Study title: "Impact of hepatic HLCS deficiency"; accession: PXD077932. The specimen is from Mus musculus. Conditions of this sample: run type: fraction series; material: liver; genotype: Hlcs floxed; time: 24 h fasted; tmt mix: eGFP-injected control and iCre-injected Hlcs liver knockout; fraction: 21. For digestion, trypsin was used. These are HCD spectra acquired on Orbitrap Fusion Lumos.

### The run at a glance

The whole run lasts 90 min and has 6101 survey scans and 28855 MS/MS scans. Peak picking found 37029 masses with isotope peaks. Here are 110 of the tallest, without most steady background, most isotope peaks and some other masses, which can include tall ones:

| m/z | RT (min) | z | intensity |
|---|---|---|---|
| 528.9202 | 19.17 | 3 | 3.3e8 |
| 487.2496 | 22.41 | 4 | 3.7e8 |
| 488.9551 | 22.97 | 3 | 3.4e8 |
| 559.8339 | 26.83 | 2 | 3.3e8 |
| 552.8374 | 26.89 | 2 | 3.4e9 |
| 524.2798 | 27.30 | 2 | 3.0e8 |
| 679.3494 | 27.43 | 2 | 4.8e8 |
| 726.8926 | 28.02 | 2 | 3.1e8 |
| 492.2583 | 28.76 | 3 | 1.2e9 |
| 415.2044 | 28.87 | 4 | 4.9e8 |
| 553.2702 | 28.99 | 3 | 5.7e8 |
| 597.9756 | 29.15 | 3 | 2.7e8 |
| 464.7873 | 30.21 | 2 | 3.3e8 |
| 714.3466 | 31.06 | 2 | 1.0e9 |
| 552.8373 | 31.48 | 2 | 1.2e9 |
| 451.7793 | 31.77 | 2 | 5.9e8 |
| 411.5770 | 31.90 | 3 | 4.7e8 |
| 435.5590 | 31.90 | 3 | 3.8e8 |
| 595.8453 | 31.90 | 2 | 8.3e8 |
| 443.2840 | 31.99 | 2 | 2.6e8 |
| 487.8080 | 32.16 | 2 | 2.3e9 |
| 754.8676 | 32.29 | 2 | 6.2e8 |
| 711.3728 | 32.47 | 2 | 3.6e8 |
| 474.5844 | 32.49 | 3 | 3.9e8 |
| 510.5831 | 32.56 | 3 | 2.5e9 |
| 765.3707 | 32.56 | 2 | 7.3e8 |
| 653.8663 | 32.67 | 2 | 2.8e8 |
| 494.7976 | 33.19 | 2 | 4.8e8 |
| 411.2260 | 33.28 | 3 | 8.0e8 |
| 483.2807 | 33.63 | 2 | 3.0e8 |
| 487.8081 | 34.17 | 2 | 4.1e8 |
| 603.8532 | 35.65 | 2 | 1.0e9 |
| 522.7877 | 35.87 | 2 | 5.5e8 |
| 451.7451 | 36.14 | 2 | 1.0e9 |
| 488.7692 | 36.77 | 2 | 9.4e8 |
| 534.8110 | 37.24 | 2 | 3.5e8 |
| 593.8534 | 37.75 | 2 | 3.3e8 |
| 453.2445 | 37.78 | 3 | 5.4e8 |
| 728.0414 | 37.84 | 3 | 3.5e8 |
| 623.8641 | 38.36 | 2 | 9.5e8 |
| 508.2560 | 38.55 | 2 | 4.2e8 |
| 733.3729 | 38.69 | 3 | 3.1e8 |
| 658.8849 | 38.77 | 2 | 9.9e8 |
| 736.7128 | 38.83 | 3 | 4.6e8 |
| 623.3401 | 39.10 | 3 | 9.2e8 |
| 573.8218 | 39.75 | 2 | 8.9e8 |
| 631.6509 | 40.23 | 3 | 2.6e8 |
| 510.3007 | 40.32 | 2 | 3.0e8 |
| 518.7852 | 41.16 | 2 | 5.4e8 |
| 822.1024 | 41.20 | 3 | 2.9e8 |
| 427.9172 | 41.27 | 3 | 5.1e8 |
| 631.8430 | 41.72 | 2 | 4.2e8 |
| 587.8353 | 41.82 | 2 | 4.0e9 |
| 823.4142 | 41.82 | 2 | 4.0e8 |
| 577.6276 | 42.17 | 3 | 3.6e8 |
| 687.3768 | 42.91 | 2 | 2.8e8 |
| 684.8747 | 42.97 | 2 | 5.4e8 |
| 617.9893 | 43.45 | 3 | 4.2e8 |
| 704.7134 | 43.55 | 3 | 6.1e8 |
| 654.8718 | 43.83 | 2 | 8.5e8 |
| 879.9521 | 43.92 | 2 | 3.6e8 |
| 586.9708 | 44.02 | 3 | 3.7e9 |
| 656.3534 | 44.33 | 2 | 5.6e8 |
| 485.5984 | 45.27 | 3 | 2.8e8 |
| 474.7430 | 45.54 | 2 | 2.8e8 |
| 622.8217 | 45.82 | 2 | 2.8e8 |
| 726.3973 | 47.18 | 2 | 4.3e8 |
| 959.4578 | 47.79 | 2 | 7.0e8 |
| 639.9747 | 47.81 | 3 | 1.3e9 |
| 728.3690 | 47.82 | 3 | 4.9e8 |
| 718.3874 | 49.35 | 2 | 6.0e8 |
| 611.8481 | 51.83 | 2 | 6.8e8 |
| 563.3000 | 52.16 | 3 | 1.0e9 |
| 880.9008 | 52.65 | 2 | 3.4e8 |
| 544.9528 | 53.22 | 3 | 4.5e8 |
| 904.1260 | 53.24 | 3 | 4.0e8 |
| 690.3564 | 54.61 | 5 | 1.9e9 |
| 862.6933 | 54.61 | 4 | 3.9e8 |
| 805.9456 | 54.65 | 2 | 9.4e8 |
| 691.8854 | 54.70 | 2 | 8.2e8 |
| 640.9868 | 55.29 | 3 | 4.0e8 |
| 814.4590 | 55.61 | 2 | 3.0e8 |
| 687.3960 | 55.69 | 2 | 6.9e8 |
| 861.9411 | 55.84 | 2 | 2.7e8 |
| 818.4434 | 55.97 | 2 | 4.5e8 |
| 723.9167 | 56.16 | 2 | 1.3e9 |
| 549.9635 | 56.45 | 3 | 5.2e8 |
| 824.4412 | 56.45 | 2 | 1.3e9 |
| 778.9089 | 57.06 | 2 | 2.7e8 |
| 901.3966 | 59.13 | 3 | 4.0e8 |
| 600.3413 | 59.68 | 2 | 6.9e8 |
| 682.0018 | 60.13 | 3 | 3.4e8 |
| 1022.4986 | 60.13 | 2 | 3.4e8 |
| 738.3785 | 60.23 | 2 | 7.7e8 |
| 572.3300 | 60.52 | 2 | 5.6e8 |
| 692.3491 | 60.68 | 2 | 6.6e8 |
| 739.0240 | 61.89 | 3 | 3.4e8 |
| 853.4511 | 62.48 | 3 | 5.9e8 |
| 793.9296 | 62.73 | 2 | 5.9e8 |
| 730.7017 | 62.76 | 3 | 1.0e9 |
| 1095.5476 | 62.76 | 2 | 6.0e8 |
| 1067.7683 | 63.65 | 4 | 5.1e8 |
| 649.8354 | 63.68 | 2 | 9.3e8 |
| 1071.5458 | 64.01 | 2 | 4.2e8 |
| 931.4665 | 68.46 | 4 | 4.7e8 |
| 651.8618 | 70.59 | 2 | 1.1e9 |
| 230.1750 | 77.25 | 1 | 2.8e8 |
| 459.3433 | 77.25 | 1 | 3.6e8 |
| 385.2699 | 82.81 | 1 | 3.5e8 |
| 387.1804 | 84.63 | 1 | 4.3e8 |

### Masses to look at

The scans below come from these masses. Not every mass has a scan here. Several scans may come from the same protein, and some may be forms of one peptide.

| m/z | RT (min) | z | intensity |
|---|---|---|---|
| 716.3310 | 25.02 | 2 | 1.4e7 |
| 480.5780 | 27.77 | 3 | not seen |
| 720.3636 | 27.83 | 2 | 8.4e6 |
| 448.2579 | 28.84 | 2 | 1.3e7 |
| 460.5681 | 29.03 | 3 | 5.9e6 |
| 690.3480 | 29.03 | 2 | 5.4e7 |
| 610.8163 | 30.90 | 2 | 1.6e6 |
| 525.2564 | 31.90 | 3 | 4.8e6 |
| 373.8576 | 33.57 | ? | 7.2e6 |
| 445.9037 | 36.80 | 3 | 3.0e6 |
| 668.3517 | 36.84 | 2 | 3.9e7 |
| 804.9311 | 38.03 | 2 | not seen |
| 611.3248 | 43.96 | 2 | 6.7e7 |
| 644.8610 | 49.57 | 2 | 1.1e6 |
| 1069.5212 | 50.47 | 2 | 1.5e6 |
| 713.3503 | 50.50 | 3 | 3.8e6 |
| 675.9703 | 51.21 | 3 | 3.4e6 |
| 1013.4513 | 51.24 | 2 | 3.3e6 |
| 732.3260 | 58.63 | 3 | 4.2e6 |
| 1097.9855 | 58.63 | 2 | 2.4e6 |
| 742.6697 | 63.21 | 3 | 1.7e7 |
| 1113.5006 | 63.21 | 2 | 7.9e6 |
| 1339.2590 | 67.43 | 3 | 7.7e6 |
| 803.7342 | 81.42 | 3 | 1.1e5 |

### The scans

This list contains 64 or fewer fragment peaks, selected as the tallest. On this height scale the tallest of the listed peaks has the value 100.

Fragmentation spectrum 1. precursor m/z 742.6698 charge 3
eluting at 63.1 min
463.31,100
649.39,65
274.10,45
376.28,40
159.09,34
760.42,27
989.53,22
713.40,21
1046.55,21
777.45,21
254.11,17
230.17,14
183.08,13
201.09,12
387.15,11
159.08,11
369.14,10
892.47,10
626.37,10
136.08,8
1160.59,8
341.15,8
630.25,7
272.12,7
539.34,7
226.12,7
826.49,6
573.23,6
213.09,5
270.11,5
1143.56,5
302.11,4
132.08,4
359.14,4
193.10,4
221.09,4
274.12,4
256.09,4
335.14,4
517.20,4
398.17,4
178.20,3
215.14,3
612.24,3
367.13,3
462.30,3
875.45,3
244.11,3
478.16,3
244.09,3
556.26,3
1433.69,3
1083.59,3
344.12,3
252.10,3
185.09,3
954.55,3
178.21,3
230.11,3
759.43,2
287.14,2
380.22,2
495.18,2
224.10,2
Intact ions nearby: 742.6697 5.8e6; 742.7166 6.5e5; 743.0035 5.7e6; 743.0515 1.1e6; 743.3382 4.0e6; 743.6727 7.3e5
Explained peaks: 376.28 [y1+], 463.31 [y2+], 649.39 [y3+], 777.45 [y4+], 892.47 [y5+], 989.53 [y6+], 1046.55 [y7+], 1160.59 [y8+], 1433.69 [y11+], 201.09 [b2+], 272.12 [b3+], 387.15 [b4+], 573.23 [b5+], 630.25 [b6+], 759.43 [y4-H2O+], 760.42 [y4-NH3+], 380.22 [y4-H2O++], 875.45 [y5-NH3+], 1143.56 [y8-NH3+], 183.08 [b2-H2O+], 254.11 [b3-H2O+], 369.14 [b4-H2O+], 612.24 [b6-H2O+], 159.08 [internal SA], 185.09 [internal PD-CO], 193.10 [internal GY-CO], 213.09 [internal PD], 221.09 [internal GY], 244.09 [internal EN], 244.11 [internal WG], 256.09 [internal SAD-H2O], 270.11 [internal GPD], 274.10 [internal SAD], 274.12 [internal WS], 302.11 [internal DW], 341.15 [internal PDQ], 359.14 [internal DWG], 398.17 [internal ENGP], 517.20 [internal DQWS], 136.08 [imm(Y)], 159.09 [imm(W)], 230.17 [intact tag]
Best candidate: (ac)-ASADWGYGSENGPDQWSK(tmt) (99%)
Protein: Carbonic anhydrase 1 (Ca1, P13634)

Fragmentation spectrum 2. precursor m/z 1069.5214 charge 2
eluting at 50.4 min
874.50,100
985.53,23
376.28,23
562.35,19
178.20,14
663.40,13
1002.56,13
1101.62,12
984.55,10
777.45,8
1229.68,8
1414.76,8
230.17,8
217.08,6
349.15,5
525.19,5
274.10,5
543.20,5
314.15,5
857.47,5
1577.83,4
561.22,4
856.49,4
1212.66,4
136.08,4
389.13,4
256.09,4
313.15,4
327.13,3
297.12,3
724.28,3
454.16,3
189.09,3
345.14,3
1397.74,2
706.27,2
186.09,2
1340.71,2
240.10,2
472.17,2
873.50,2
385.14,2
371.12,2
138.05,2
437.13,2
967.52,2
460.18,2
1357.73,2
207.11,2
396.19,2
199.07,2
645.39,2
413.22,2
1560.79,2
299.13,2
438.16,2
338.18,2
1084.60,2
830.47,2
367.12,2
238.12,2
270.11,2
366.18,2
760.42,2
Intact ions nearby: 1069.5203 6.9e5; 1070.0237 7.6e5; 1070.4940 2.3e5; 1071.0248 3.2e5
Explained peaks: 376.28 [y1+], 562.35 [y2+], 663.40 [y3+], 777.45 [y4+], 874.50 [y5+], 1002.56 [y6+], 1101.62 [y7+], 1229.68 [y8+], 1357.73 [y9+], 1414.76 [y10+], 1577.83 [y11+], 217.08 [b2+], 274.10 [b3+], 389.13 [b4+], 561.22 [b6+], 724.28 [b7+], 645.39 [y3-H2O+], 760.42 [y4-NH3+], 856.49 [y5-H2O+], 857.47 [y5-NH3+], 984.55 [y6-H2O+], 985.53 [y6-NH3+], 1084.60 [y7-NH3+], 1212.66 [y8-NH3+], 1340.71 [y9-NH3+], 1397.74 [y10-NH3+], 1560.79 [y11-NH3+], 199.07 [b2-H2O+], 256.09 [b3-H2O+], 371.12 [b4-H2O+], 472.17 [b5-H2O+], 543.20 [b6-H2O+], 706.27 [b7-H2O+], 189.09 [a2+], 186.09 [internal GQ], 313.15 [internal PNT], 314.15 [internal GQQ], 345.14 [internal GDTA], 349.15 [internal YGQ], 413.22 [internal GQQV], 136.08 [imm(Y)], 230.17 [intact tag]
Best candidate: SEGDTAYGQQVQPNTWK(tmt) (99%)
Protein: Lipoma-preferred partner homolog (Lpp, Q8BFW7)

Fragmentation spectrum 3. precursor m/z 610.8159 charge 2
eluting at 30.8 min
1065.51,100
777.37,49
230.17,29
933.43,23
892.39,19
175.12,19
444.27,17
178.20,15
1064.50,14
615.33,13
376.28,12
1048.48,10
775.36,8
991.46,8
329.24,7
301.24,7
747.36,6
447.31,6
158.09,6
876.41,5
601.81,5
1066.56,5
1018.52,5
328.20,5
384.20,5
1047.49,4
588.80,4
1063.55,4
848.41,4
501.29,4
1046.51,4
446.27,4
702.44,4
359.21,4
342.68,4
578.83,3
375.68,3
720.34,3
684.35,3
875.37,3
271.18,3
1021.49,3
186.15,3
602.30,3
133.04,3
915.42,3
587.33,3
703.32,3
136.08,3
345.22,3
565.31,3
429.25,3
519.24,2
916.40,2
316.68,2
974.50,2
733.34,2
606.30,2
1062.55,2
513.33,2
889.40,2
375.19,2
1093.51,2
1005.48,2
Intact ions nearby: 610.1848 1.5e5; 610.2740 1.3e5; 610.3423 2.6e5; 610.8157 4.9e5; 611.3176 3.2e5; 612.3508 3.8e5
Explained peaks: 175.12 [y1+], 345.22 [y3+], 446.27 [y4+], 606.30 [y5+], 720.34 [y6+], 777.37 [y7+], 892.39 [y8+], 329.24 [b1+], 444.27 [b2+], 501.29 [b3+], 615.33 [b4+], 775.36 [b5+], 876.41 [b6+], 933.43 [b7+], 1046.51 [b8+], 158.09 [y1-NH3+], 271.18 [y2-NH3+], 328.20 [y3-NH3+], 429.25 [y4-NH3+], 703.32 [y6-NH3+], 875.37 [y8-NH3+], 915.42 [b7-H2O+], 916.40 [b7-NH3+], 301.24 [a1+], 587.33 [a4+], 747.36 [a5+], 848.41 [a6+], 1018.52 [a8+], 601.81 [p-H2O++], 602.30 [p-NH3++], 133.04 [imm(C(cam))], 230.17 [intact tag]
Best candidate: (tmt)-VDGNC(cam)TGLR (99%)
Protein: Pancreatic alpha-amylase 2a5 (Amy2a5, P00688)

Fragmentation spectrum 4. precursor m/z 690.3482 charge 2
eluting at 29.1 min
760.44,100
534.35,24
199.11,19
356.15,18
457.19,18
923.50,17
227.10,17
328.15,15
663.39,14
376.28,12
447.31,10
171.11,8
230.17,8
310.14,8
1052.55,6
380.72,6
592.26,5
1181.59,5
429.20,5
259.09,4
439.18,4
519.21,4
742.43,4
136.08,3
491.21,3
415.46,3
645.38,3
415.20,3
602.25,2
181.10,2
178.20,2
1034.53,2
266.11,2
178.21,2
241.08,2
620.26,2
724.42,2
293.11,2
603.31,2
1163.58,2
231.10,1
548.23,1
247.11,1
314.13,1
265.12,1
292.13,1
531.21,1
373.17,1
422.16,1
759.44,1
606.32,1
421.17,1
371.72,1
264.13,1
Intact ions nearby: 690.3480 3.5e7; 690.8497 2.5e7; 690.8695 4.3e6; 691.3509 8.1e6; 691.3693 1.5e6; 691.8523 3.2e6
Explained peaks: 376.28 [y1+], 447.31 [y2+], 534.35 [y3+], 663.39 [y4+], 760.44 [y5+], 380.72 [y5++], 923.50 [y6+], 1052.55 [y7+], 1181.59 [y8+], 199.11 [b2+], 328.15 [b3+], 457.19 [b4+], 620.26 [b5+], 645.38 [y4-H2O+], 742.43 [y5-H2O+], 371.72 [y5-H2O++], 1034.53 [y7-H2O+], 1163.58 [y8-H2O+], 181.10 [b2-H2O+], 310.14 [b3-H2O+], 439.18 [b4-H2O+], 602.25 [b5-H2O+], 171.11 [a2+], 429.20 [a4+], 592.26 [a5+], 227.10 [internal PE], 231.10 [internal EE-CO], 241.08 [internal EE-H2O], 259.09 [internal EE], 265.12 [internal EY-CO], 293.11 [internal EY], 314.13 [internal PES], 356.15 [internal PEE], 422.16 [internal EEY], 519.21 [internal PEEY], 136.08 [imm(Y)], 230.17 [intact tag]
Best candidate: TPEEYPESAK(tmt) (99%)
Protein: N(G),N(G)-dimethylarginine dimethylaminohydrolase 1 (Ddah1, Q9CWS0)

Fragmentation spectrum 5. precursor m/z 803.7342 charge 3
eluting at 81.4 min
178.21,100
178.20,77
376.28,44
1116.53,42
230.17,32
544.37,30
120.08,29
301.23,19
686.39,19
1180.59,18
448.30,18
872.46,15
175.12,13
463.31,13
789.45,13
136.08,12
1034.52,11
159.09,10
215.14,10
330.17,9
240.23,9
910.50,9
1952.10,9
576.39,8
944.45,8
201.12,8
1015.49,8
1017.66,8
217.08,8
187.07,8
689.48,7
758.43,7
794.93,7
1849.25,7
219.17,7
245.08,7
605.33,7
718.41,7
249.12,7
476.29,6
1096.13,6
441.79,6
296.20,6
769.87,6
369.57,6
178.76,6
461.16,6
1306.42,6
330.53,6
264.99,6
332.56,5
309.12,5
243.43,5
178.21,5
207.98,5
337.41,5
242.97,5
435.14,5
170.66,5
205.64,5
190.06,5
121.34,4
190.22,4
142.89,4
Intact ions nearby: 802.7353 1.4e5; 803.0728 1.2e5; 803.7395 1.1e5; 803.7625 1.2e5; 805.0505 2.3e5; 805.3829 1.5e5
Explained peaks: 175.12 [y1+], 476.29 [y4+], 605.33 [y5+], 718.41 [y6+], 789.45 [y7+], 1180.59 [y10+], 686.39 [b4+], 872.46 [b6+], 1116.53 [b8+], 120.08 [imm(F)], 230.17 [intact tag]
Best candidate: (tmt)-VELDADEDIFEDALETISR (99%)
Protein: Tetratricopeptide repeat protein 39B (Ttc39b, Q8BYY4)

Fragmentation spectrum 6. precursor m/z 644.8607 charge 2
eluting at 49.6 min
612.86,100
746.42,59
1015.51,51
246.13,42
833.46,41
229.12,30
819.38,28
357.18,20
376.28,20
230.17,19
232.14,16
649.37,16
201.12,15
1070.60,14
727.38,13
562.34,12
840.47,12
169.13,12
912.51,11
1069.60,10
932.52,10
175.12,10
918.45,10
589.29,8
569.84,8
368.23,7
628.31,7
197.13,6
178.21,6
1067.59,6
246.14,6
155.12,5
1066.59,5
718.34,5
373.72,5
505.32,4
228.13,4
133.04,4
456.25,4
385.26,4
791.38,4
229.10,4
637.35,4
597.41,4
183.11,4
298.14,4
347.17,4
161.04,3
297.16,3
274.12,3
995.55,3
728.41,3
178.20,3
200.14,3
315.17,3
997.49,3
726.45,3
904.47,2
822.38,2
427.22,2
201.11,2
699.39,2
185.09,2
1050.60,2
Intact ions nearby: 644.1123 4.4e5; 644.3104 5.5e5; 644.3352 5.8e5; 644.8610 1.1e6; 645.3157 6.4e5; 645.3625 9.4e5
Explained peaks: 175.12 [y1+], 385.26 [y3+], 597.41 [y5+], 726.45 [y6+], 912.51 [y8+], 791.38 [b5+], 904.47 [b6+], 368.23 [y3-NH3+], 628.31 [b4-CH4SO+], 727.38 [b5-CH4SO+], 840.47 [b6-CH4SO+], 1050.60 [b8-CH4SO+], 612.86 [p-CH4SO++], 230.17 [intact tag]
Best candidate: (tmt)-M(ox)GEEVIPLR (90%)
Protein: La-related protein 7 (Larp7, Q05CL8)

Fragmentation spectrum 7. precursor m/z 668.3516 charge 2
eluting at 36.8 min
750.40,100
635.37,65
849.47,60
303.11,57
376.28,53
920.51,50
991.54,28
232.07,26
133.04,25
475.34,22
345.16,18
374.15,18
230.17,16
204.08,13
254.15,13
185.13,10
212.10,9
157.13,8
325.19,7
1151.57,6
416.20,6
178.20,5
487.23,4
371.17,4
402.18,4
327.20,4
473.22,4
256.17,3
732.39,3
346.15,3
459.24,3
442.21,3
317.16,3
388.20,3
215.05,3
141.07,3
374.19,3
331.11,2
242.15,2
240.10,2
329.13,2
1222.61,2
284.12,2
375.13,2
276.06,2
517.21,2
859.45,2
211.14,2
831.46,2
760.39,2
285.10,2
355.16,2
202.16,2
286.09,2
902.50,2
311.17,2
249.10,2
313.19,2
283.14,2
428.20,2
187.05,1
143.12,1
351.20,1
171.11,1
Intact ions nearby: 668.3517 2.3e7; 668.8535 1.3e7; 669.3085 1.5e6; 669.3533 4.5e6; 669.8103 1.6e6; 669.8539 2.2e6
Explained peaks: 376.28 [y1+], 475.34 [y2+], 635.37 [y3+], 750.40 [y4+], 849.47 [y5+], 920.51 [y6+], 991.54 [y7+], 1151.57 [y8+], 1222.61 [y9+], 185.13 [b2+], 345.16 [b3+], 416.20 [b4+], 487.23 [b5+], 732.39 [y4-H2O+], 831.46 [y5-H2O+], 902.50 [y6-H2O+], 157.13 [a2+], 317.16 [a3+], 388.20 [a4+], 459.24 [a5+], 143.12 [internal AV-CO], 171.11 [internal AV], 204.08 [internal AC(cam)-CO], 232.07 [internal AC(cam)], 242.15 [internal AAV], 276.06 [internal DC(cam)], 303.11 [internal AC(cam)A], 374.15 [internal AC(cam)AA], 375.13 [internal VDC(cam)], 402.18 [internal C(cam)AAV], 133.04 [imm(C(cam))], 230.17 [intact tag]
Best candidate: IAC(cam)AAVDC(cam)VK(tmt) (99%)
Protein: Protein disulfide-isomerase A5 (Pdia5, Q921X9)

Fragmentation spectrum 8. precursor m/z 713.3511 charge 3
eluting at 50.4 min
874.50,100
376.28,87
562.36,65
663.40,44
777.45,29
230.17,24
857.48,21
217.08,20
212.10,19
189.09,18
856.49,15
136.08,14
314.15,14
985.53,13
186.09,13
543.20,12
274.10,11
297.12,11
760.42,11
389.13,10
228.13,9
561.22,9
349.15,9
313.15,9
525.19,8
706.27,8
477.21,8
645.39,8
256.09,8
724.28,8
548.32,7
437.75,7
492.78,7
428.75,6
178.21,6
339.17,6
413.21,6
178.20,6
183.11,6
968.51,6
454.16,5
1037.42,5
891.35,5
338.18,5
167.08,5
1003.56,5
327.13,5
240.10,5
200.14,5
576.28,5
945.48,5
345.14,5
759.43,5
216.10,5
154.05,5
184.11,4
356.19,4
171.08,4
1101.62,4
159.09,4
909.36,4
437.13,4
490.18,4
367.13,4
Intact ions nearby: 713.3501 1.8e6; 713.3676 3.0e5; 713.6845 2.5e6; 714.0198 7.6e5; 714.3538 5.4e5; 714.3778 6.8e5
Same neutral mass as scan 2, at another charge and at about the same time. Shared peaks include that scan's b6+, b7+, y1+, y2+, y3+, y4+, y5+ and y7+.
Explained peaks: 376.28 [y1+], 562.36 [y2+], 663.40 [y3+], 777.45 [y4+], 874.50 [y5+], 437.75 [y5++], 1101.62 [y7+], 217.08 [b2+], 274.10 [b3+], 389.13 [b4+], 490.18 [b5+], 561.22 [b6+], 724.28 [b7+], 909.36 [b9+], 1037.42 [b10+], 645.39 [y3-H2O+], 759.43 [y4-H2O+], 760.42 [y4-NH3+], 856.49 [y5-H2O+], 857.48 [y5-NH3+], 428.75 [y5-H2O++], 985.53 [y6-NH3+], 492.78 [y6-H2O++], 256.09 [b3-H2O+], 543.20 [b6-H2O+], 706.27 [b7-H2O+], 891.35 [b9-H2O+], 189.09 [a2+], 184.11 [internal PN-CO], 186.09 [internal GQ], 200.14 [internal QV-CO], 212.10 [internal PN], 216.10 [internal NT], 228.13 [internal QV], 313.15 [internal PNT], 314.15 [internal GQQ], 345.14 [internal GDTA], 349.15 [internal YGQ], 356.19 [internal QQV], 413.21 [internal GQQV], 477.21 [internal YGQQ], 136.08 [imm(Y)], 159.09 [imm(W)], 230.17 [intact tag]
Best candidate: SEGDTAYGQQVQPNTWK(tmt) (99%)
Protein: Lipoma-preferred partner homolog (Lpp, Q8BFW7)

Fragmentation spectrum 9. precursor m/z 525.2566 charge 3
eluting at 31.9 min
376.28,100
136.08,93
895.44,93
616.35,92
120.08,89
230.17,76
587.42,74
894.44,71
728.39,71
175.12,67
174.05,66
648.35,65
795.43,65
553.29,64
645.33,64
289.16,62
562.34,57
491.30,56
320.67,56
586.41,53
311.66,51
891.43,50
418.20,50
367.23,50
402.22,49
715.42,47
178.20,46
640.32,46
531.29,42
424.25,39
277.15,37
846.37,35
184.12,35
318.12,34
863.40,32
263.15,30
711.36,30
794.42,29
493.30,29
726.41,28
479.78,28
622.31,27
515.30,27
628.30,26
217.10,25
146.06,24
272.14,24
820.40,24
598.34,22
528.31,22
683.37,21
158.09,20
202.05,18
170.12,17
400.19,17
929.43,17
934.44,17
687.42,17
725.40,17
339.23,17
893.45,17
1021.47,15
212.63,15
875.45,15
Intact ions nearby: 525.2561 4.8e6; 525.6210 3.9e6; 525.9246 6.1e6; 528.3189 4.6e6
Explained peaks: 175.12 [y1+], 289.16 [y2+], 418.20 [y3+], 531.29 [y4+], 645.33 [y5+], 863.40 [y6+], 934.44 [y7+], 1021.47 [y8+], 367.23 [b1+], 184.12 [b1++], 424.25 [b2+], 212.63 [b2++], 553.29 [b3+], 277.15 [b3++], 640.32 [b4+], 320.67 [b4++], 711.36 [b5+], 929.43 [b6+], 158.09 [y1-NH3+], 272.14 [y2-NH3+], 400.19 [y3-H2O+], 628.30 [y5-NH3+], 846.37 [y6-NH3+], 622.31 [b4-H2O+], 311.66 [b4-H2O++], 339.23 [a1+], 683.37 [a5+], 230.17 [intact tag]
Best candidate: (tmt)-HGESAW(diox)NLENR (90%)
Protein: Phosphoglycerate mutase 1 (Pgam1, Q9DBJ1)

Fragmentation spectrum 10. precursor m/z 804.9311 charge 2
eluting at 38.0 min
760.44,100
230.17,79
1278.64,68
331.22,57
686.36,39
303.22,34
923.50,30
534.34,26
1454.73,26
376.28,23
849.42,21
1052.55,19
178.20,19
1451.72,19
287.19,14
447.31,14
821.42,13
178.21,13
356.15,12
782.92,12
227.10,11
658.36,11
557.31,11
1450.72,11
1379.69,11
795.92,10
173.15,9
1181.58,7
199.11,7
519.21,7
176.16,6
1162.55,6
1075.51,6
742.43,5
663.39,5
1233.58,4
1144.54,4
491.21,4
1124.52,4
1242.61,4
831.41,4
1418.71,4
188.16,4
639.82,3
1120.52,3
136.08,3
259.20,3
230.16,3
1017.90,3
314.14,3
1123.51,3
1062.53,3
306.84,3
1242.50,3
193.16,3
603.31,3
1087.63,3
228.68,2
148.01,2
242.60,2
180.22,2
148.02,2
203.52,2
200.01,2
Compared with scan 4, this peptide measures about 229.17 Da heavier. Recurring here: scan 4's y1+, y2+, y3+, y4+, y5+, y6+, y7+ and y8+. Moved by the same mass: that scan's b3+ to 557.31, b4+ to 686.36, b5+ to 849.42.
Explained peaks: 376.28 [y1+], 447.31 [y2+], 534.34 [y3+], 663.39 [y4+], 760.44 [y5+], 923.50 [y6+], 1052.55 [y7+], 1181.58 [y8+], 1278.64 [y9+], 639.82 [y9++], 331.22 [b1+], 557.31 [b3+], 686.36 [b4+], 849.42 [b5+], 1075.51 [b7+], 1162.55 [b8+], 1233.58 [b9+], 742.43 [y5-H2O+], 831.41 [b5-H2O+], 1144.54 [b8-H2O+], 303.22 [a1+], 658.36 [a4+], 821.42 [a5+], 795.92 [p-H2O++], 199.11 [internal PE-CO], 227.10 [internal PE], 314.14 [internal PES], 356.15 [internal PEE], 519.21 [internal PEEY], 136.08 [imm(Y)], 230.17 [intact tag]
Best candidate: (tmt)-TPEEYPESAK(tmt) (99%)
Protein: N(G),N(G)-dimethylarginine dimethylaminohydrolase 1 (Ddah1, Q9CWS0)

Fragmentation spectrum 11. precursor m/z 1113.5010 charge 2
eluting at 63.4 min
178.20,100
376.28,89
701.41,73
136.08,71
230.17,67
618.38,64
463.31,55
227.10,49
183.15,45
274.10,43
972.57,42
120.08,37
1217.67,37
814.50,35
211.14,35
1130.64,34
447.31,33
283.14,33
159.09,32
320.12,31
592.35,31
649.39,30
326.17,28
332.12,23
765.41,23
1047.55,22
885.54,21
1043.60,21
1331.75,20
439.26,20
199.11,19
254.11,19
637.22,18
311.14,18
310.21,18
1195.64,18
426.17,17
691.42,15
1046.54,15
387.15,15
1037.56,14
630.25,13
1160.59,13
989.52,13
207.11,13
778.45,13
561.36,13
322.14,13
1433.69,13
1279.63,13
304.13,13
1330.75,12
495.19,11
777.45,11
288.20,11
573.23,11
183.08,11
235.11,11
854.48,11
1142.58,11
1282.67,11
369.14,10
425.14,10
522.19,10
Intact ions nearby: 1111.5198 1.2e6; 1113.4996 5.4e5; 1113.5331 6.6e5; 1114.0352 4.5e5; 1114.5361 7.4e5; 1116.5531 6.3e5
The same neutral mass as scan 1, at another charge and at about the same time. Shared peaks include that scan's y1+, y2+, y3+, y4+, y6+, y7+, y8+ and y11+.
Explained peaks: 376.28 [y1+], 463.31 [y2+], 649.39 [y3+], 777.45 [y4+], 989.52 [y6+], 1046.54 [y7+], 1160.59 [y8+], 1433.69 [y11+], 387.15 [b4+], 573.23 [b5+], 630.25 [b6+], 1142.58 [y8-H2O+], 183.08 [b2-H2O+], 254.11 [b3-H2O+], 369.14 [b4-H2O+], 274.10 [internal SAD], 136.08 [imm(Y)], 159.09 [imm(W)], 230.17 [intact tag]
Best candidate: (ac)-ASADWGYGSENGPDQWSK(tmt) (99%)
Protein: Carbonic anhydrase 1 (Ca1, P13634)

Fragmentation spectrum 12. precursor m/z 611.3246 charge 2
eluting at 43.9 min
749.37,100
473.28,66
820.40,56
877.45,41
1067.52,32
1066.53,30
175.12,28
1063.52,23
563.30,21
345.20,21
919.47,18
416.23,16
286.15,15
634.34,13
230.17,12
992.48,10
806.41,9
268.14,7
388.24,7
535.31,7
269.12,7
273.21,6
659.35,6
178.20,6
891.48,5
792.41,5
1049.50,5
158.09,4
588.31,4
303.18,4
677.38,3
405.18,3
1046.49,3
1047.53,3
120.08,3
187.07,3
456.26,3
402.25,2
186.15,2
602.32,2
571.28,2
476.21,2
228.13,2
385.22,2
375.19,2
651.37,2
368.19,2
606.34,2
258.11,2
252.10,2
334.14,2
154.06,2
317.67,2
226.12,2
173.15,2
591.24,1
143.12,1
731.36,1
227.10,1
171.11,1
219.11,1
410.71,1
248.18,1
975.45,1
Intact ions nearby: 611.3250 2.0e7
Explained peaks: 175.12 [y1+], 303.18 [y2+], 402.25 [y3+], 473.28 [y4+], 588.31 [y5+], 659.35 [y6+], 806.41 [y7+], 877.45 [y8+], 345.20 [b1+], 416.23 [b2+], 563.30 [b3+], 634.34 [b4+], 749.37 [b5+], 820.40 [b6+], 919.47 [b7+], 1047.53 [b8+], 158.09 [y1-NH3+], 286.15 [y2-NH3+], 385.22 [y3-NH3+], 456.26 [y4-NH3+], 571.28 [y5-NH3+], 731.36 [b5-H2O+], 388.24 [a2+], 535.31 [a3+], 606.34 [a4+], 792.41 [a6+], 891.48 [a7+], 602.32 [p-H2O++], 143.12 [internal AV-CO], 171.11 [internal AV], 187.07 [internal AD], 219.11 [internal AF], 228.13 [internal VQ], 258.11 [internal ADA], 334.14 [internal FAD], 405.18 [internal AFAD], 120.08 [imm(F)], 230.17 [intact tag]
Best candidate: (tmt)-DAFADAVQR (99%)
Protein: Far upstream element-binding protein 2 (Khsrp, Q3U0V1)

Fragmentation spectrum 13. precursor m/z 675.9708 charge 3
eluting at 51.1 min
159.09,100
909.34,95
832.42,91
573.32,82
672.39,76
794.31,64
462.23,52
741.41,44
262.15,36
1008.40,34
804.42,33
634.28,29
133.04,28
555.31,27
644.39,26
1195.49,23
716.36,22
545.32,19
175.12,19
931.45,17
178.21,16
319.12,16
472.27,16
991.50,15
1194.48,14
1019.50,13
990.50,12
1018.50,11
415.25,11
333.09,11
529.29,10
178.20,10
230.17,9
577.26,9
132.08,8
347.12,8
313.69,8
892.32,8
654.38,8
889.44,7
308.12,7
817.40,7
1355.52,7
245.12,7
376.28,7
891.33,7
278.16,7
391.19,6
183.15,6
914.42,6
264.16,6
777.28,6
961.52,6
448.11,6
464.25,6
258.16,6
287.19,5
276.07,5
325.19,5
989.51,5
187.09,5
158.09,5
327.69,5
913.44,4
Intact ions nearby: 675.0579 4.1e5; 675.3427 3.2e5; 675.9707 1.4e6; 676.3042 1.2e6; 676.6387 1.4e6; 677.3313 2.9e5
Explained peaks: 175.12 [y1+], 262.15 [y2+], 391.19 [y3+], 462.23 [y4+], 577.26 [y5+], 634.28 [y6+], 794.31 [y7+], 909.34 [y8+], 1008.40 [y9+], 1194.48 [y10+], 287.19 [b1+], 415.25 [b2+], 472.27 [b3+], 573.32 [b4+], 672.39 [b5+], 832.42 [b6+], 1018.50 [b7+], 158.09 [y1-NH3+], 245.12 [y2-NH3+], 777.28 [y7-NH3+], 891.33 [y8-H2O+], 892.32 [y8-NH3+], 555.31 [b4-H2O+], 654.38 [b5-H2O+], 545.32 [a4+], 644.39 [a5+], 804.42 [a6+], 990.50 [a7+], 276.07 [internal DC(cam)], 319.12 [internal C(cam)W-CO], 333.09 [internal DC(cam)G], 347.12 [internal C(cam)W], 448.11 [internal DC(cam)GD], 133.04 [imm(C(cam))], 159.09 [imm(W)], 230.17 [intact tag], 991.50 [a7+ isotope], 1019.50 [b7+ isotope]
Best candidate: (tmt)-GQGTVC(cam)WVDC(cam)GDAESR (99%)
Protein: Protein disulfide-isomerase A5 (Pdia5, Q921X9)

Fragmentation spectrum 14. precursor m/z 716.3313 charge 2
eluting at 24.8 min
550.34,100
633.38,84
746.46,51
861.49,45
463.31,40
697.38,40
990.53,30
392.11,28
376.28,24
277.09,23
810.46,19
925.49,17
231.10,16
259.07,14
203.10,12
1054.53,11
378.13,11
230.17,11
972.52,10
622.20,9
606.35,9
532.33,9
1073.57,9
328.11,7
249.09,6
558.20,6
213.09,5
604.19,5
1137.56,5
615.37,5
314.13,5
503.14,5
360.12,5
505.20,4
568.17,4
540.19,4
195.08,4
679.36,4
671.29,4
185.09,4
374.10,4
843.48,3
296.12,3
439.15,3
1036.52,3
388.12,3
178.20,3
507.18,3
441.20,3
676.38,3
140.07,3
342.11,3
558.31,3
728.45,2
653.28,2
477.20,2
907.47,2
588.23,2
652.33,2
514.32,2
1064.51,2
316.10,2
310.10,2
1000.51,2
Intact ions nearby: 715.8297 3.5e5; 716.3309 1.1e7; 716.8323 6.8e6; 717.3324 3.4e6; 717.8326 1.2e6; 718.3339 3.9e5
Explained peaks: -
Best candidate: no peptide assigned

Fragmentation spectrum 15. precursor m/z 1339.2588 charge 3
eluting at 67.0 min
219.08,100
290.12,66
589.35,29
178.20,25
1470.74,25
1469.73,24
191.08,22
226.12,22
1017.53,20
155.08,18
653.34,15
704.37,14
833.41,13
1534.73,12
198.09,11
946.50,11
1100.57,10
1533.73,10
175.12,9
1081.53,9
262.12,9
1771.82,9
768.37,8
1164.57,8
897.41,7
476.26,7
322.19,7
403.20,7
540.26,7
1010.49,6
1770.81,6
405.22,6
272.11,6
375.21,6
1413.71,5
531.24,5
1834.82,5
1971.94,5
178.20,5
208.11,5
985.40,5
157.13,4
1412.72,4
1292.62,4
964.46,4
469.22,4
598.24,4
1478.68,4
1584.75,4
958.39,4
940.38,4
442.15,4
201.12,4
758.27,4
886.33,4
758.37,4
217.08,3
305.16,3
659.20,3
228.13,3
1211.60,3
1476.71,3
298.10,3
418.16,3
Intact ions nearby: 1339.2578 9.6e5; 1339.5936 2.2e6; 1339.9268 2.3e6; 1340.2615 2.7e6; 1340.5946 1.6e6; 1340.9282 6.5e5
Explained peaks: -
Best candidate: none found

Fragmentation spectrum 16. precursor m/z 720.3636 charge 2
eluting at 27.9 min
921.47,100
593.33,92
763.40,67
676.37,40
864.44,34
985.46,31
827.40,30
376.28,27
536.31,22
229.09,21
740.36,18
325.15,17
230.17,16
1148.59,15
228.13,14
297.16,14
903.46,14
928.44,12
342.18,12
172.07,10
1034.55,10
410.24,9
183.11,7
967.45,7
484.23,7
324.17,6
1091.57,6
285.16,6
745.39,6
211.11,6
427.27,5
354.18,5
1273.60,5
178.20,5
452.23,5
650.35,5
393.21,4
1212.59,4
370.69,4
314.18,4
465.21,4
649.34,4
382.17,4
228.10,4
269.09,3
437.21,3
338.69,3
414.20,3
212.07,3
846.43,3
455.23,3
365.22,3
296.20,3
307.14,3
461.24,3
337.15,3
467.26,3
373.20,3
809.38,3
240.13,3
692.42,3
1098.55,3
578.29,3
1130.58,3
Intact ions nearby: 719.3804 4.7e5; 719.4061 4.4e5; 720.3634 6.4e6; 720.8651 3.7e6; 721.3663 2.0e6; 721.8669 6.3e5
Explained peaks: 376.28 [y1+], 536.31 [y2+], 593.33 [y3+], 740.36 [y4+], 827.40 [y5+], 928.44 [y6+], 985.46 [y7+], 1098.55 [y8+], 578.29 [y9++], 1212.59 [y10+], 228.13 [b2+], 285.16 [b3+], 342.18 [b4+], 676.37 [y4-CH4SO+], 763.40 [y5-CH4SO+], 809.38 [y5-H2O+], 864.44 [y6-CH4SO+], 921.47 [y7-CH4SO+], 967.45 [y7-H2O+], 484.23 [y7-H2O++], 1034.55 [y8-CH4SO+], 1091.57 [y9-CH4SO+], 1148.59 [y10-CH4SO+], 211.11 [b2-NH3+], 324.17 [b4-H2O+], 325.15 [b4-NH3+], 314.18 [a4+], 172.07 [internal NG], 229.09 [internal NGG], 230.17 [intact tag]
Best candidate: LNGGLGTSM(ox)GC(cam)K(tmt) (99%)
Protein: UTP--glucose-1-phosphate uridylyltransferase (Ugp2, Q91ZJ5)

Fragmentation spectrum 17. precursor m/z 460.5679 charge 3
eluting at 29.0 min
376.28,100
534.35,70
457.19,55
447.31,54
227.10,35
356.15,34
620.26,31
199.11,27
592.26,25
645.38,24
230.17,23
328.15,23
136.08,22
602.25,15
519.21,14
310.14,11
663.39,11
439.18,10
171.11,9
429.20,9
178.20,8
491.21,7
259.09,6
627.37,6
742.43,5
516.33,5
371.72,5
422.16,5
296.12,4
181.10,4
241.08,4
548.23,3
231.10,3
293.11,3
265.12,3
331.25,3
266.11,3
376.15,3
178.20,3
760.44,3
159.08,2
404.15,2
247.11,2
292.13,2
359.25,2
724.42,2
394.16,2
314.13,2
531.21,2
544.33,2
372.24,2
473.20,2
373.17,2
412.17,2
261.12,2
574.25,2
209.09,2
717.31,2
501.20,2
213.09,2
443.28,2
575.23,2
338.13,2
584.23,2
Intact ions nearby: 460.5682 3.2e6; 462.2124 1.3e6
The same neutral mass as scan 4, in a different charge state and at about the same time. Recurring here: that scan's b3+, b4+, b5+, y1+, y2+, y3+, y4+ and y5+.
Explained peaks: 376.28 [y1+], 447.31 [y2+], 534.35 [y3+], 663.39 [y4+], 760.44 [y5+], 199.11 [b2+], 328.15 [b3+], 457.19 [b4+], 620.26 [b5+], 717.31 [b6+], 359.25 [y1-NH3+], 516.33 [y3-H2O+], 645.38 [y4-H2O+], 742.43 [y5-H2O+], 371.72 [y5-H2O++], 181.10 [b2-H2O+], 310.14 [b3-H2O+], 439.18 [b4-H2O+], 602.25 [b5-H2O+], 171.11 [a2+], 429.20 [a4+], 592.26 [a5+], 159.08 [internal SA], 209.09 [internal PE-H2O], 227.10 [internal PE], 231.10 [internal EE-CO], 241.08 [internal EE-H2O], 259.09 [internal EE], 261.12 [internal YP], 265.12 [internal EY-CO], 293.11 [internal EY], 296.12 [internal PES-H2O], 314.13 [internal PES], 338.13 [internal PEE-H2O], 356.15 [internal PEE], 404.15 [internal EEY-H2O], 422.16 [internal EEY], 519.21 [internal PEEY], 136.08 [imm(Y)], 230.17 [intact tag]
Best candidate: TPEEYPESAK(tmt) (99%)
Protein: N(G),N(G)-dimethylarginine dimethylaminohydrolase 1 (Ddah1, Q9CWS0)

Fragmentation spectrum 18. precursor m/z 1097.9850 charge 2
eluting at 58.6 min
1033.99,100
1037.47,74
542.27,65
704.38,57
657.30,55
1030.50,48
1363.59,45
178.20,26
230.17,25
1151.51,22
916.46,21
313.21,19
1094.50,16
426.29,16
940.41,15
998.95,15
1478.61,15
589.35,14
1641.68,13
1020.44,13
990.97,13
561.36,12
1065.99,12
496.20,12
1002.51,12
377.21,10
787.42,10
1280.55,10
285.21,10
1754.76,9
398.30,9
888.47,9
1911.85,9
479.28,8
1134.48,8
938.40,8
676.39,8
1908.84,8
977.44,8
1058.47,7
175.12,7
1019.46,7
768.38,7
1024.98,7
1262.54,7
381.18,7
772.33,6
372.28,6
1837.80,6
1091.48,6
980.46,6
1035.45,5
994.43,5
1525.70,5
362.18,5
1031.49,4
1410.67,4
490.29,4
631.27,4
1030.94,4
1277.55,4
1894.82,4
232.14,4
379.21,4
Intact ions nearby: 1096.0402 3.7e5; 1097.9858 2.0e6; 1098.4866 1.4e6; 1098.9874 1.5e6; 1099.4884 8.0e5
Explained peaks: 175.12 [y1+], 232.14 [y2+], 379.21 [y3+], 542.27 [y4+], 657.30 [y5+], 772.33 [y6+], 940.41 [y8+], 1037.47 [y9+], 1151.51 [y10+], 1280.55 [y11+], 377.21 [b1+], 490.29 [b2+], 768.38 [b4+], 362.18 [y3-NH3+], 1019.46 [y9-H2O+], 1020.44 [y9-NH3+], 1134.48 [y10-NH3+], 1262.54 [y11-H2O+], 1363.59 [y12-CH4SO+], 1478.61 [y13-CH4SO+], 1641.68 [y14-CH4SO+], 1754.76 [y15-CH4SO+], 426.29 [b2-CH4SO+], 589.35 [b3-CH4SO+], 704.38 [b4-CH4SO+], 980.46 [b6-CH4SO+], 1094.50 [b7-CH4SO+], 1065.99 [p-CH4SO++], 381.18 [internal PPAD], 496.20 [internal PPADD], 230.17 [intact tag]
Best candidate: (tmt)-M(ox)LYDM(ox)ENPPADDYFGR (99%)
Protein: Lipoma-preferred partner homolog (Lpp, Q8BFW7)

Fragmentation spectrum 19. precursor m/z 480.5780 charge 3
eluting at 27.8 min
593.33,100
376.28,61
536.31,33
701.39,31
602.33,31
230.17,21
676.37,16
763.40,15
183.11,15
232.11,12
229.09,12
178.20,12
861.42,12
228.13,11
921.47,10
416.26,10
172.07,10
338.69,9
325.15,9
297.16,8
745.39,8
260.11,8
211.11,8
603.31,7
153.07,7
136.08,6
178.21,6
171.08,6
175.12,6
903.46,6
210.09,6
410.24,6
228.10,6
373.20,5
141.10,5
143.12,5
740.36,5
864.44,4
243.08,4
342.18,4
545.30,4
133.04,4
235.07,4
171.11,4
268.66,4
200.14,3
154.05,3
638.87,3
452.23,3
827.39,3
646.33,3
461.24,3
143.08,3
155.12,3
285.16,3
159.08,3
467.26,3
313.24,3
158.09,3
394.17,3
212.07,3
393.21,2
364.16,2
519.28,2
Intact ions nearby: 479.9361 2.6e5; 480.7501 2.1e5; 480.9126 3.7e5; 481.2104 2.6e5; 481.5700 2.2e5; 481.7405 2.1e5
Same neutral mass as scan 16, at another charge and at about the same time. The peaks in common include that scan's b2+, b3+, b4+, y1+, y2+, y3+, y4+ and y5+.
Explained peaks: 376.28 [y1+], 536.31 [y2+], 268.66 [y2++], 593.33 [y3+], 740.36 [y4+], 827.39 [y5+], 228.13 [b2+], 285.16 [b3+], 342.18 [b4+], 519.28 [y2-NH3+], 676.37 [y4-CH4SO+], 763.40 [y5-CH4SO+], 864.44 [y6-CH4SO+], 921.47 [y7-CH4SO+], 211.11 [b2-NH3+], 325.15 [b4-NH3+], 200.14 [a2+], 229.09 [internal NGG], 133.04 [imm(C(cam))], 230.17 [intact tag]
Best candidate: LNGGLGTSM(ox)GC(cam)K(tmt) (99%)
Protein: UTP--glucose-1-phosphate uridylyltransferase (Ugp2, Q91ZJ5)

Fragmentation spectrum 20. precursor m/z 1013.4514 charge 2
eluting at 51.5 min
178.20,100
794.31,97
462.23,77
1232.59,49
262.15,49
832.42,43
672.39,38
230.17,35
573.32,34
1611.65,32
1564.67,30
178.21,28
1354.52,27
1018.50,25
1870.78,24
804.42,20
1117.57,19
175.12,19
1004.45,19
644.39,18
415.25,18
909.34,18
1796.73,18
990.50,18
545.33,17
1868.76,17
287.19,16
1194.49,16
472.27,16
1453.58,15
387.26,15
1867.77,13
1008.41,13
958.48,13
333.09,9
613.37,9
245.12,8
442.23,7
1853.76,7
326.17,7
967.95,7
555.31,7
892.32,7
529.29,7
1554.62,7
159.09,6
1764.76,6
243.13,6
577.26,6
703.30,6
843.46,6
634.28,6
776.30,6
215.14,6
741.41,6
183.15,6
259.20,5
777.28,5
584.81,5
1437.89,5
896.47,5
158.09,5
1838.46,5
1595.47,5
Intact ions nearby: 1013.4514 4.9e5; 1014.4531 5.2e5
Same neutral mass as scan 13, at another charge and at about the same time. Recurring here: scan 13's y2+, y4+, y5+, y6+, y7+, y8+, y9+ and y10+.
Explained peaks: 175.12 [y1+], 262.15 [y2+], 462.23 [y4+], 577.26 [y5+], 634.28 [y6+], 794.31 [y7+], 909.34 [y8+], 1008.41 [y9+], 1194.49 [y10+], 1354.52 [y11+], 1453.58 [y12+], 1554.62 [y13+], 1611.65 [y14+], 287.19 [b1+], 415.25 [b2+], 472.27 [b3+], 573.32 [b4+], 672.39 [b5+], 832.42 [b6+], 1018.50 [b7+], 1117.57 [b8+], 1232.59 [b9+], 1564.67 [b12+], 1764.76 [b14+], 158.09 [y1-NH3+], 245.12 [y2-NH3+], 776.30 [y7-H2O+], 777.28 [y7-NH3+], 892.32 [y8-NH3+], 555.31 [b4-H2O+], 259.20 [a1+], 387.26 [a2+], 545.33 [a4+], 644.39 [a5+], 804.42 [a6+], 990.50 [a7+], 1004.45 [p-H2O++], 333.09 [internal DC(cam)G], 159.09 [imm(W)], 230.17 [intact tag]
Best candidate: (tmt)-GQGTVC(cam)WVDC(cam)GDAESR (99%)
Protein: Protein disulfide-isomerase A5 (Pdia5, Q921X9)

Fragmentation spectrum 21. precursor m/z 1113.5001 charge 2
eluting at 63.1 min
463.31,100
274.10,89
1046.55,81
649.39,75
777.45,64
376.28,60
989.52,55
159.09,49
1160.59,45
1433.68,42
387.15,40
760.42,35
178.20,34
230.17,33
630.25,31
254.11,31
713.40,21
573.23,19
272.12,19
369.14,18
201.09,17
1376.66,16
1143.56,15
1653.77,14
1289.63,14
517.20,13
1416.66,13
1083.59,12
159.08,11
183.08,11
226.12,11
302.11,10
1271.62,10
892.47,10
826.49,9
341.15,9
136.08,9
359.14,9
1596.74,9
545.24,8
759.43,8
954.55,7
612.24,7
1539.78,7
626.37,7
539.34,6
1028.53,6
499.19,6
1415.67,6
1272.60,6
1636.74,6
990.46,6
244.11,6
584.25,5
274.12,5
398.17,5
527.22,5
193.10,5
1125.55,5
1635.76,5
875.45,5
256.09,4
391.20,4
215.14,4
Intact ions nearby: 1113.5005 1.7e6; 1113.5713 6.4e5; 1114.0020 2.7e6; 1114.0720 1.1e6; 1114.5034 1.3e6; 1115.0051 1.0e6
Same precursor as scan 11 and at about the same time. The peaks in common include scan 11's y1+, y2+, y3+, y4+, y6+, y7+, y8+ and y11+.
Explained peaks: 376.28 [y1+], 463.31 [y2+], 649.39 [y3+], 777.45 [y4+], 892.47 [y5+], 989.52 [y6+], 1046.55 [y7+], 1160.59 [y8+], 1289.63 [y9+], 1376.66 [y10+], 1433.68 [y11+], 1596.74 [y12+], 1653.77 [y13+], 201.09 [b2+], 272.12 [b3+], 387.15 [b4+], 573.23 [b5+], 630.25 [b6+], 759.43 [y4-H2O+], 760.42 [y4-NH3+], 875.45 [y5-NH3+], 1028.53 [y7-H2O+], 1143.56 [y8-NH3+], 1271.62 [y9-H2O+], 1272.60 [y9-NH3+], 1415.67 [y11-H2O+], 1416.66 [y11-NH3+], 1635.76 [y13-H2O+], 1636.74 [y13-NH3+], 183.08 [b2-H2O+], 254.11 [b3-H2O+], 369.14 [b4-H2O+], 612.24 [b6-H2O+], 545.24 [a5+], 159.08 [internal SA], 244.11 [internal WG], 256.09 [internal SAD-H2O], 274.10 [internal SAD], 274.12 [internal WS], 302.11 [internal DW], 341.15 [internal PDQ], 359.14 [internal DWG], 398.17 [internal ENGP], 517.20 [internal DQWS], 527.22 [internal PDQW], 136.08 [imm(Y)], 159.09 [imm(W)], 230.17 [intact tag]
Best candidate: (ac)-ASADWGYGSENGPDQWSK(tmt) (99%)
Protein: Carbonic anhydrase 1 (Ca1, P13634)

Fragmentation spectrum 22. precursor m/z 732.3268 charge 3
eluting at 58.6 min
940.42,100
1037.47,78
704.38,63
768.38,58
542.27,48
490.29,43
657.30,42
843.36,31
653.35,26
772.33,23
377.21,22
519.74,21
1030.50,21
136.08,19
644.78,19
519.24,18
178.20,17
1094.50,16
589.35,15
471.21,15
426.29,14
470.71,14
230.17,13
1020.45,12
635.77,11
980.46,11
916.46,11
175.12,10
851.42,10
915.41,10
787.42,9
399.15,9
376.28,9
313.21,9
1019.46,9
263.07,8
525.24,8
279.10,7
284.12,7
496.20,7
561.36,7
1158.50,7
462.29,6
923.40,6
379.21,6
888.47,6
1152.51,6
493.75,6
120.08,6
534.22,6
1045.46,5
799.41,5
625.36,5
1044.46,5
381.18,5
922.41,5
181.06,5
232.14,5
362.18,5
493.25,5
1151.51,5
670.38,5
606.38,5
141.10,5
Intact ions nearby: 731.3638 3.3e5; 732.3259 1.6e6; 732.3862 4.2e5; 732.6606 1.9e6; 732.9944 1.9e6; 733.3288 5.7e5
Same neutral mass as scan 18, in a different charge state and at about the same time. Shared peaks include scan 18's y2+, y3+, y4+, y5+, y6+, y8+, y9+ and y10+.
Explained peaks: 175.12 [y1+], 232.14 [y2+], 379.21 [y3+], 542.27 [y4+], 657.30 [y5+], 772.33 [y6+], 843.36 [y7+], 940.42 [y8+], 470.71 [y8++], 1037.47 [y9+], 519.24 [y9++], 1151.51 [y10+], 377.21 [b1+], 490.29 [b2+], 653.35 [b3+], 768.38 [b4+], 915.41 [b5+], 1044.46 [b6+], 1158.50 [b7+], 362.18 [y3-NH3+], 525.24 [y4-NH3+], 922.41 [y8-H2O+], 1019.46 [y9-H2O+], 426.29 [b2-CH4SO+], 589.35 [b3-CH4SO+], 704.38 [b4-CH4SO+], 851.42 [b5-CH4SO+], 980.46 [b6-CH4SO+], 1094.50 [b7-CH4SO+], 462.29 [a2+], 625.36 [a3+], 263.07 [internal DM(ox)], 279.10 [internal YD], 284.12 [internal PAD], 381.18 [internal PPAD], 399.15 [internal PADD], 496.20 [internal PPADD], 120.08 [imm(F)], 136.08 [imm(Y)], 230.17 [intact tag], 471.21 [y8++ isotope], 519.74 [y9++ isotope], 1045.46 [b6+ isotope], 1152.51 [y10+ isotope]
Best candidate: (tmt)-M(ox)LYDM(ox)ENPPADDYFGR (99%)
Protein: Lipoma-preferred partner homolog (Lpp, Q8BFW7)

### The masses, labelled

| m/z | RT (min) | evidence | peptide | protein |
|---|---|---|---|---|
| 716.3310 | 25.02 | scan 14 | not assigned | - |
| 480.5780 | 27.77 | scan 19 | LNGGLGTSM(ox)GC(cam)K(tmt) | Ugp2 |
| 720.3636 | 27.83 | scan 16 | LNGGLGTSM(ox)GC(cam)K(tmt) | Ugp2 |
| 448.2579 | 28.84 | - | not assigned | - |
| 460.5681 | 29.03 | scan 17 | TPEEYPESAK(tmt) | Ddah1 |
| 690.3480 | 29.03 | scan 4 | TPEEYPESAK(tmt) | Ddah1 |
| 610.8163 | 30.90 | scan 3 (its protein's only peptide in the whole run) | (tmt)-VDGNC(cam)TGLR | Amy2a5 (rests on one peptide) |
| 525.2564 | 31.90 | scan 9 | (tmt)-HGESAW(diox)NLENR | Pgam1 |
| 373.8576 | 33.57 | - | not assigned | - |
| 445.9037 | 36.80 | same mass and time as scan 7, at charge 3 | IAC(cam)AAVDC(cam)VK(tmt) | Pdia5 |
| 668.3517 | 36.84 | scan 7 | IAC(cam)AAVDC(cam)VK(tmt) | Pdia5 |
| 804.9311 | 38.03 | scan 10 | (tmt)-TPEEYPESAK(tmt) | Ddah1 |
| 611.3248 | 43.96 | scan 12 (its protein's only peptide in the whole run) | (tmt)-DAFADAVQR | Khsrp (rests on one peptide) |
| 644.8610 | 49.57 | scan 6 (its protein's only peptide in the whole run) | (tmt)-M(ox)GEEVIPLR | Larp7 (rests on one peptide) |
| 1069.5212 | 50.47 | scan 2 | SEGDTAYGQQVQPNTWK(tmt) | Lpp |
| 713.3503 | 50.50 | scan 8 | SEGDTAYGQQVQPNTWK(tmt) | Lpp |
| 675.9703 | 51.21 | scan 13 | (tmt)-GQGTVC(cam)WVDC(cam)GDAESR | Pdia5 |
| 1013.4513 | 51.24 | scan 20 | (tmt)-GQGTVC(cam)WVDC(cam)GDAESR | Pdia5 |
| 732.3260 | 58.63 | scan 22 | (tmt)-M(ox)LYDM(ox)ENPPADDYFGR | Lpp |
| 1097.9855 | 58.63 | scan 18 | (tmt)-M(ox)LYDM(ox)ENPPADDYFGR | Lpp |
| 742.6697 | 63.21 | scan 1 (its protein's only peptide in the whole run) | (ac)-ASADWGYGSENGPDQWSK(tmt) | Ca1 (rests on one peptide) |
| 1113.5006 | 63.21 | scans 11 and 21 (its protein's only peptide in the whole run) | (ac)-ASADWGYGSENGPDQWSK(tmt) | Ca1 (rests on one peptide) |
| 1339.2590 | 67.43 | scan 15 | not assigned | - |
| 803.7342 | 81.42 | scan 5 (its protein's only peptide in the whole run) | (tmt)-VELDADEDIFEDALETISR | Ttc39b (rests on one peptide) |

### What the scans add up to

- Scans 2, 8, 18 and 22: 2 peptides of Lipoma-preferred partner homolog (Lpp, Q8BFW7). These scans cover residues 312-328 and 401-416 of its 613 residues.
- Scans 7, 13 and 20: 2 peptides of Protein disulfide-isomerase A5 (Pdia5, Q921X9). These scans cover residues 74-89 and 447-456 of its 517 residues.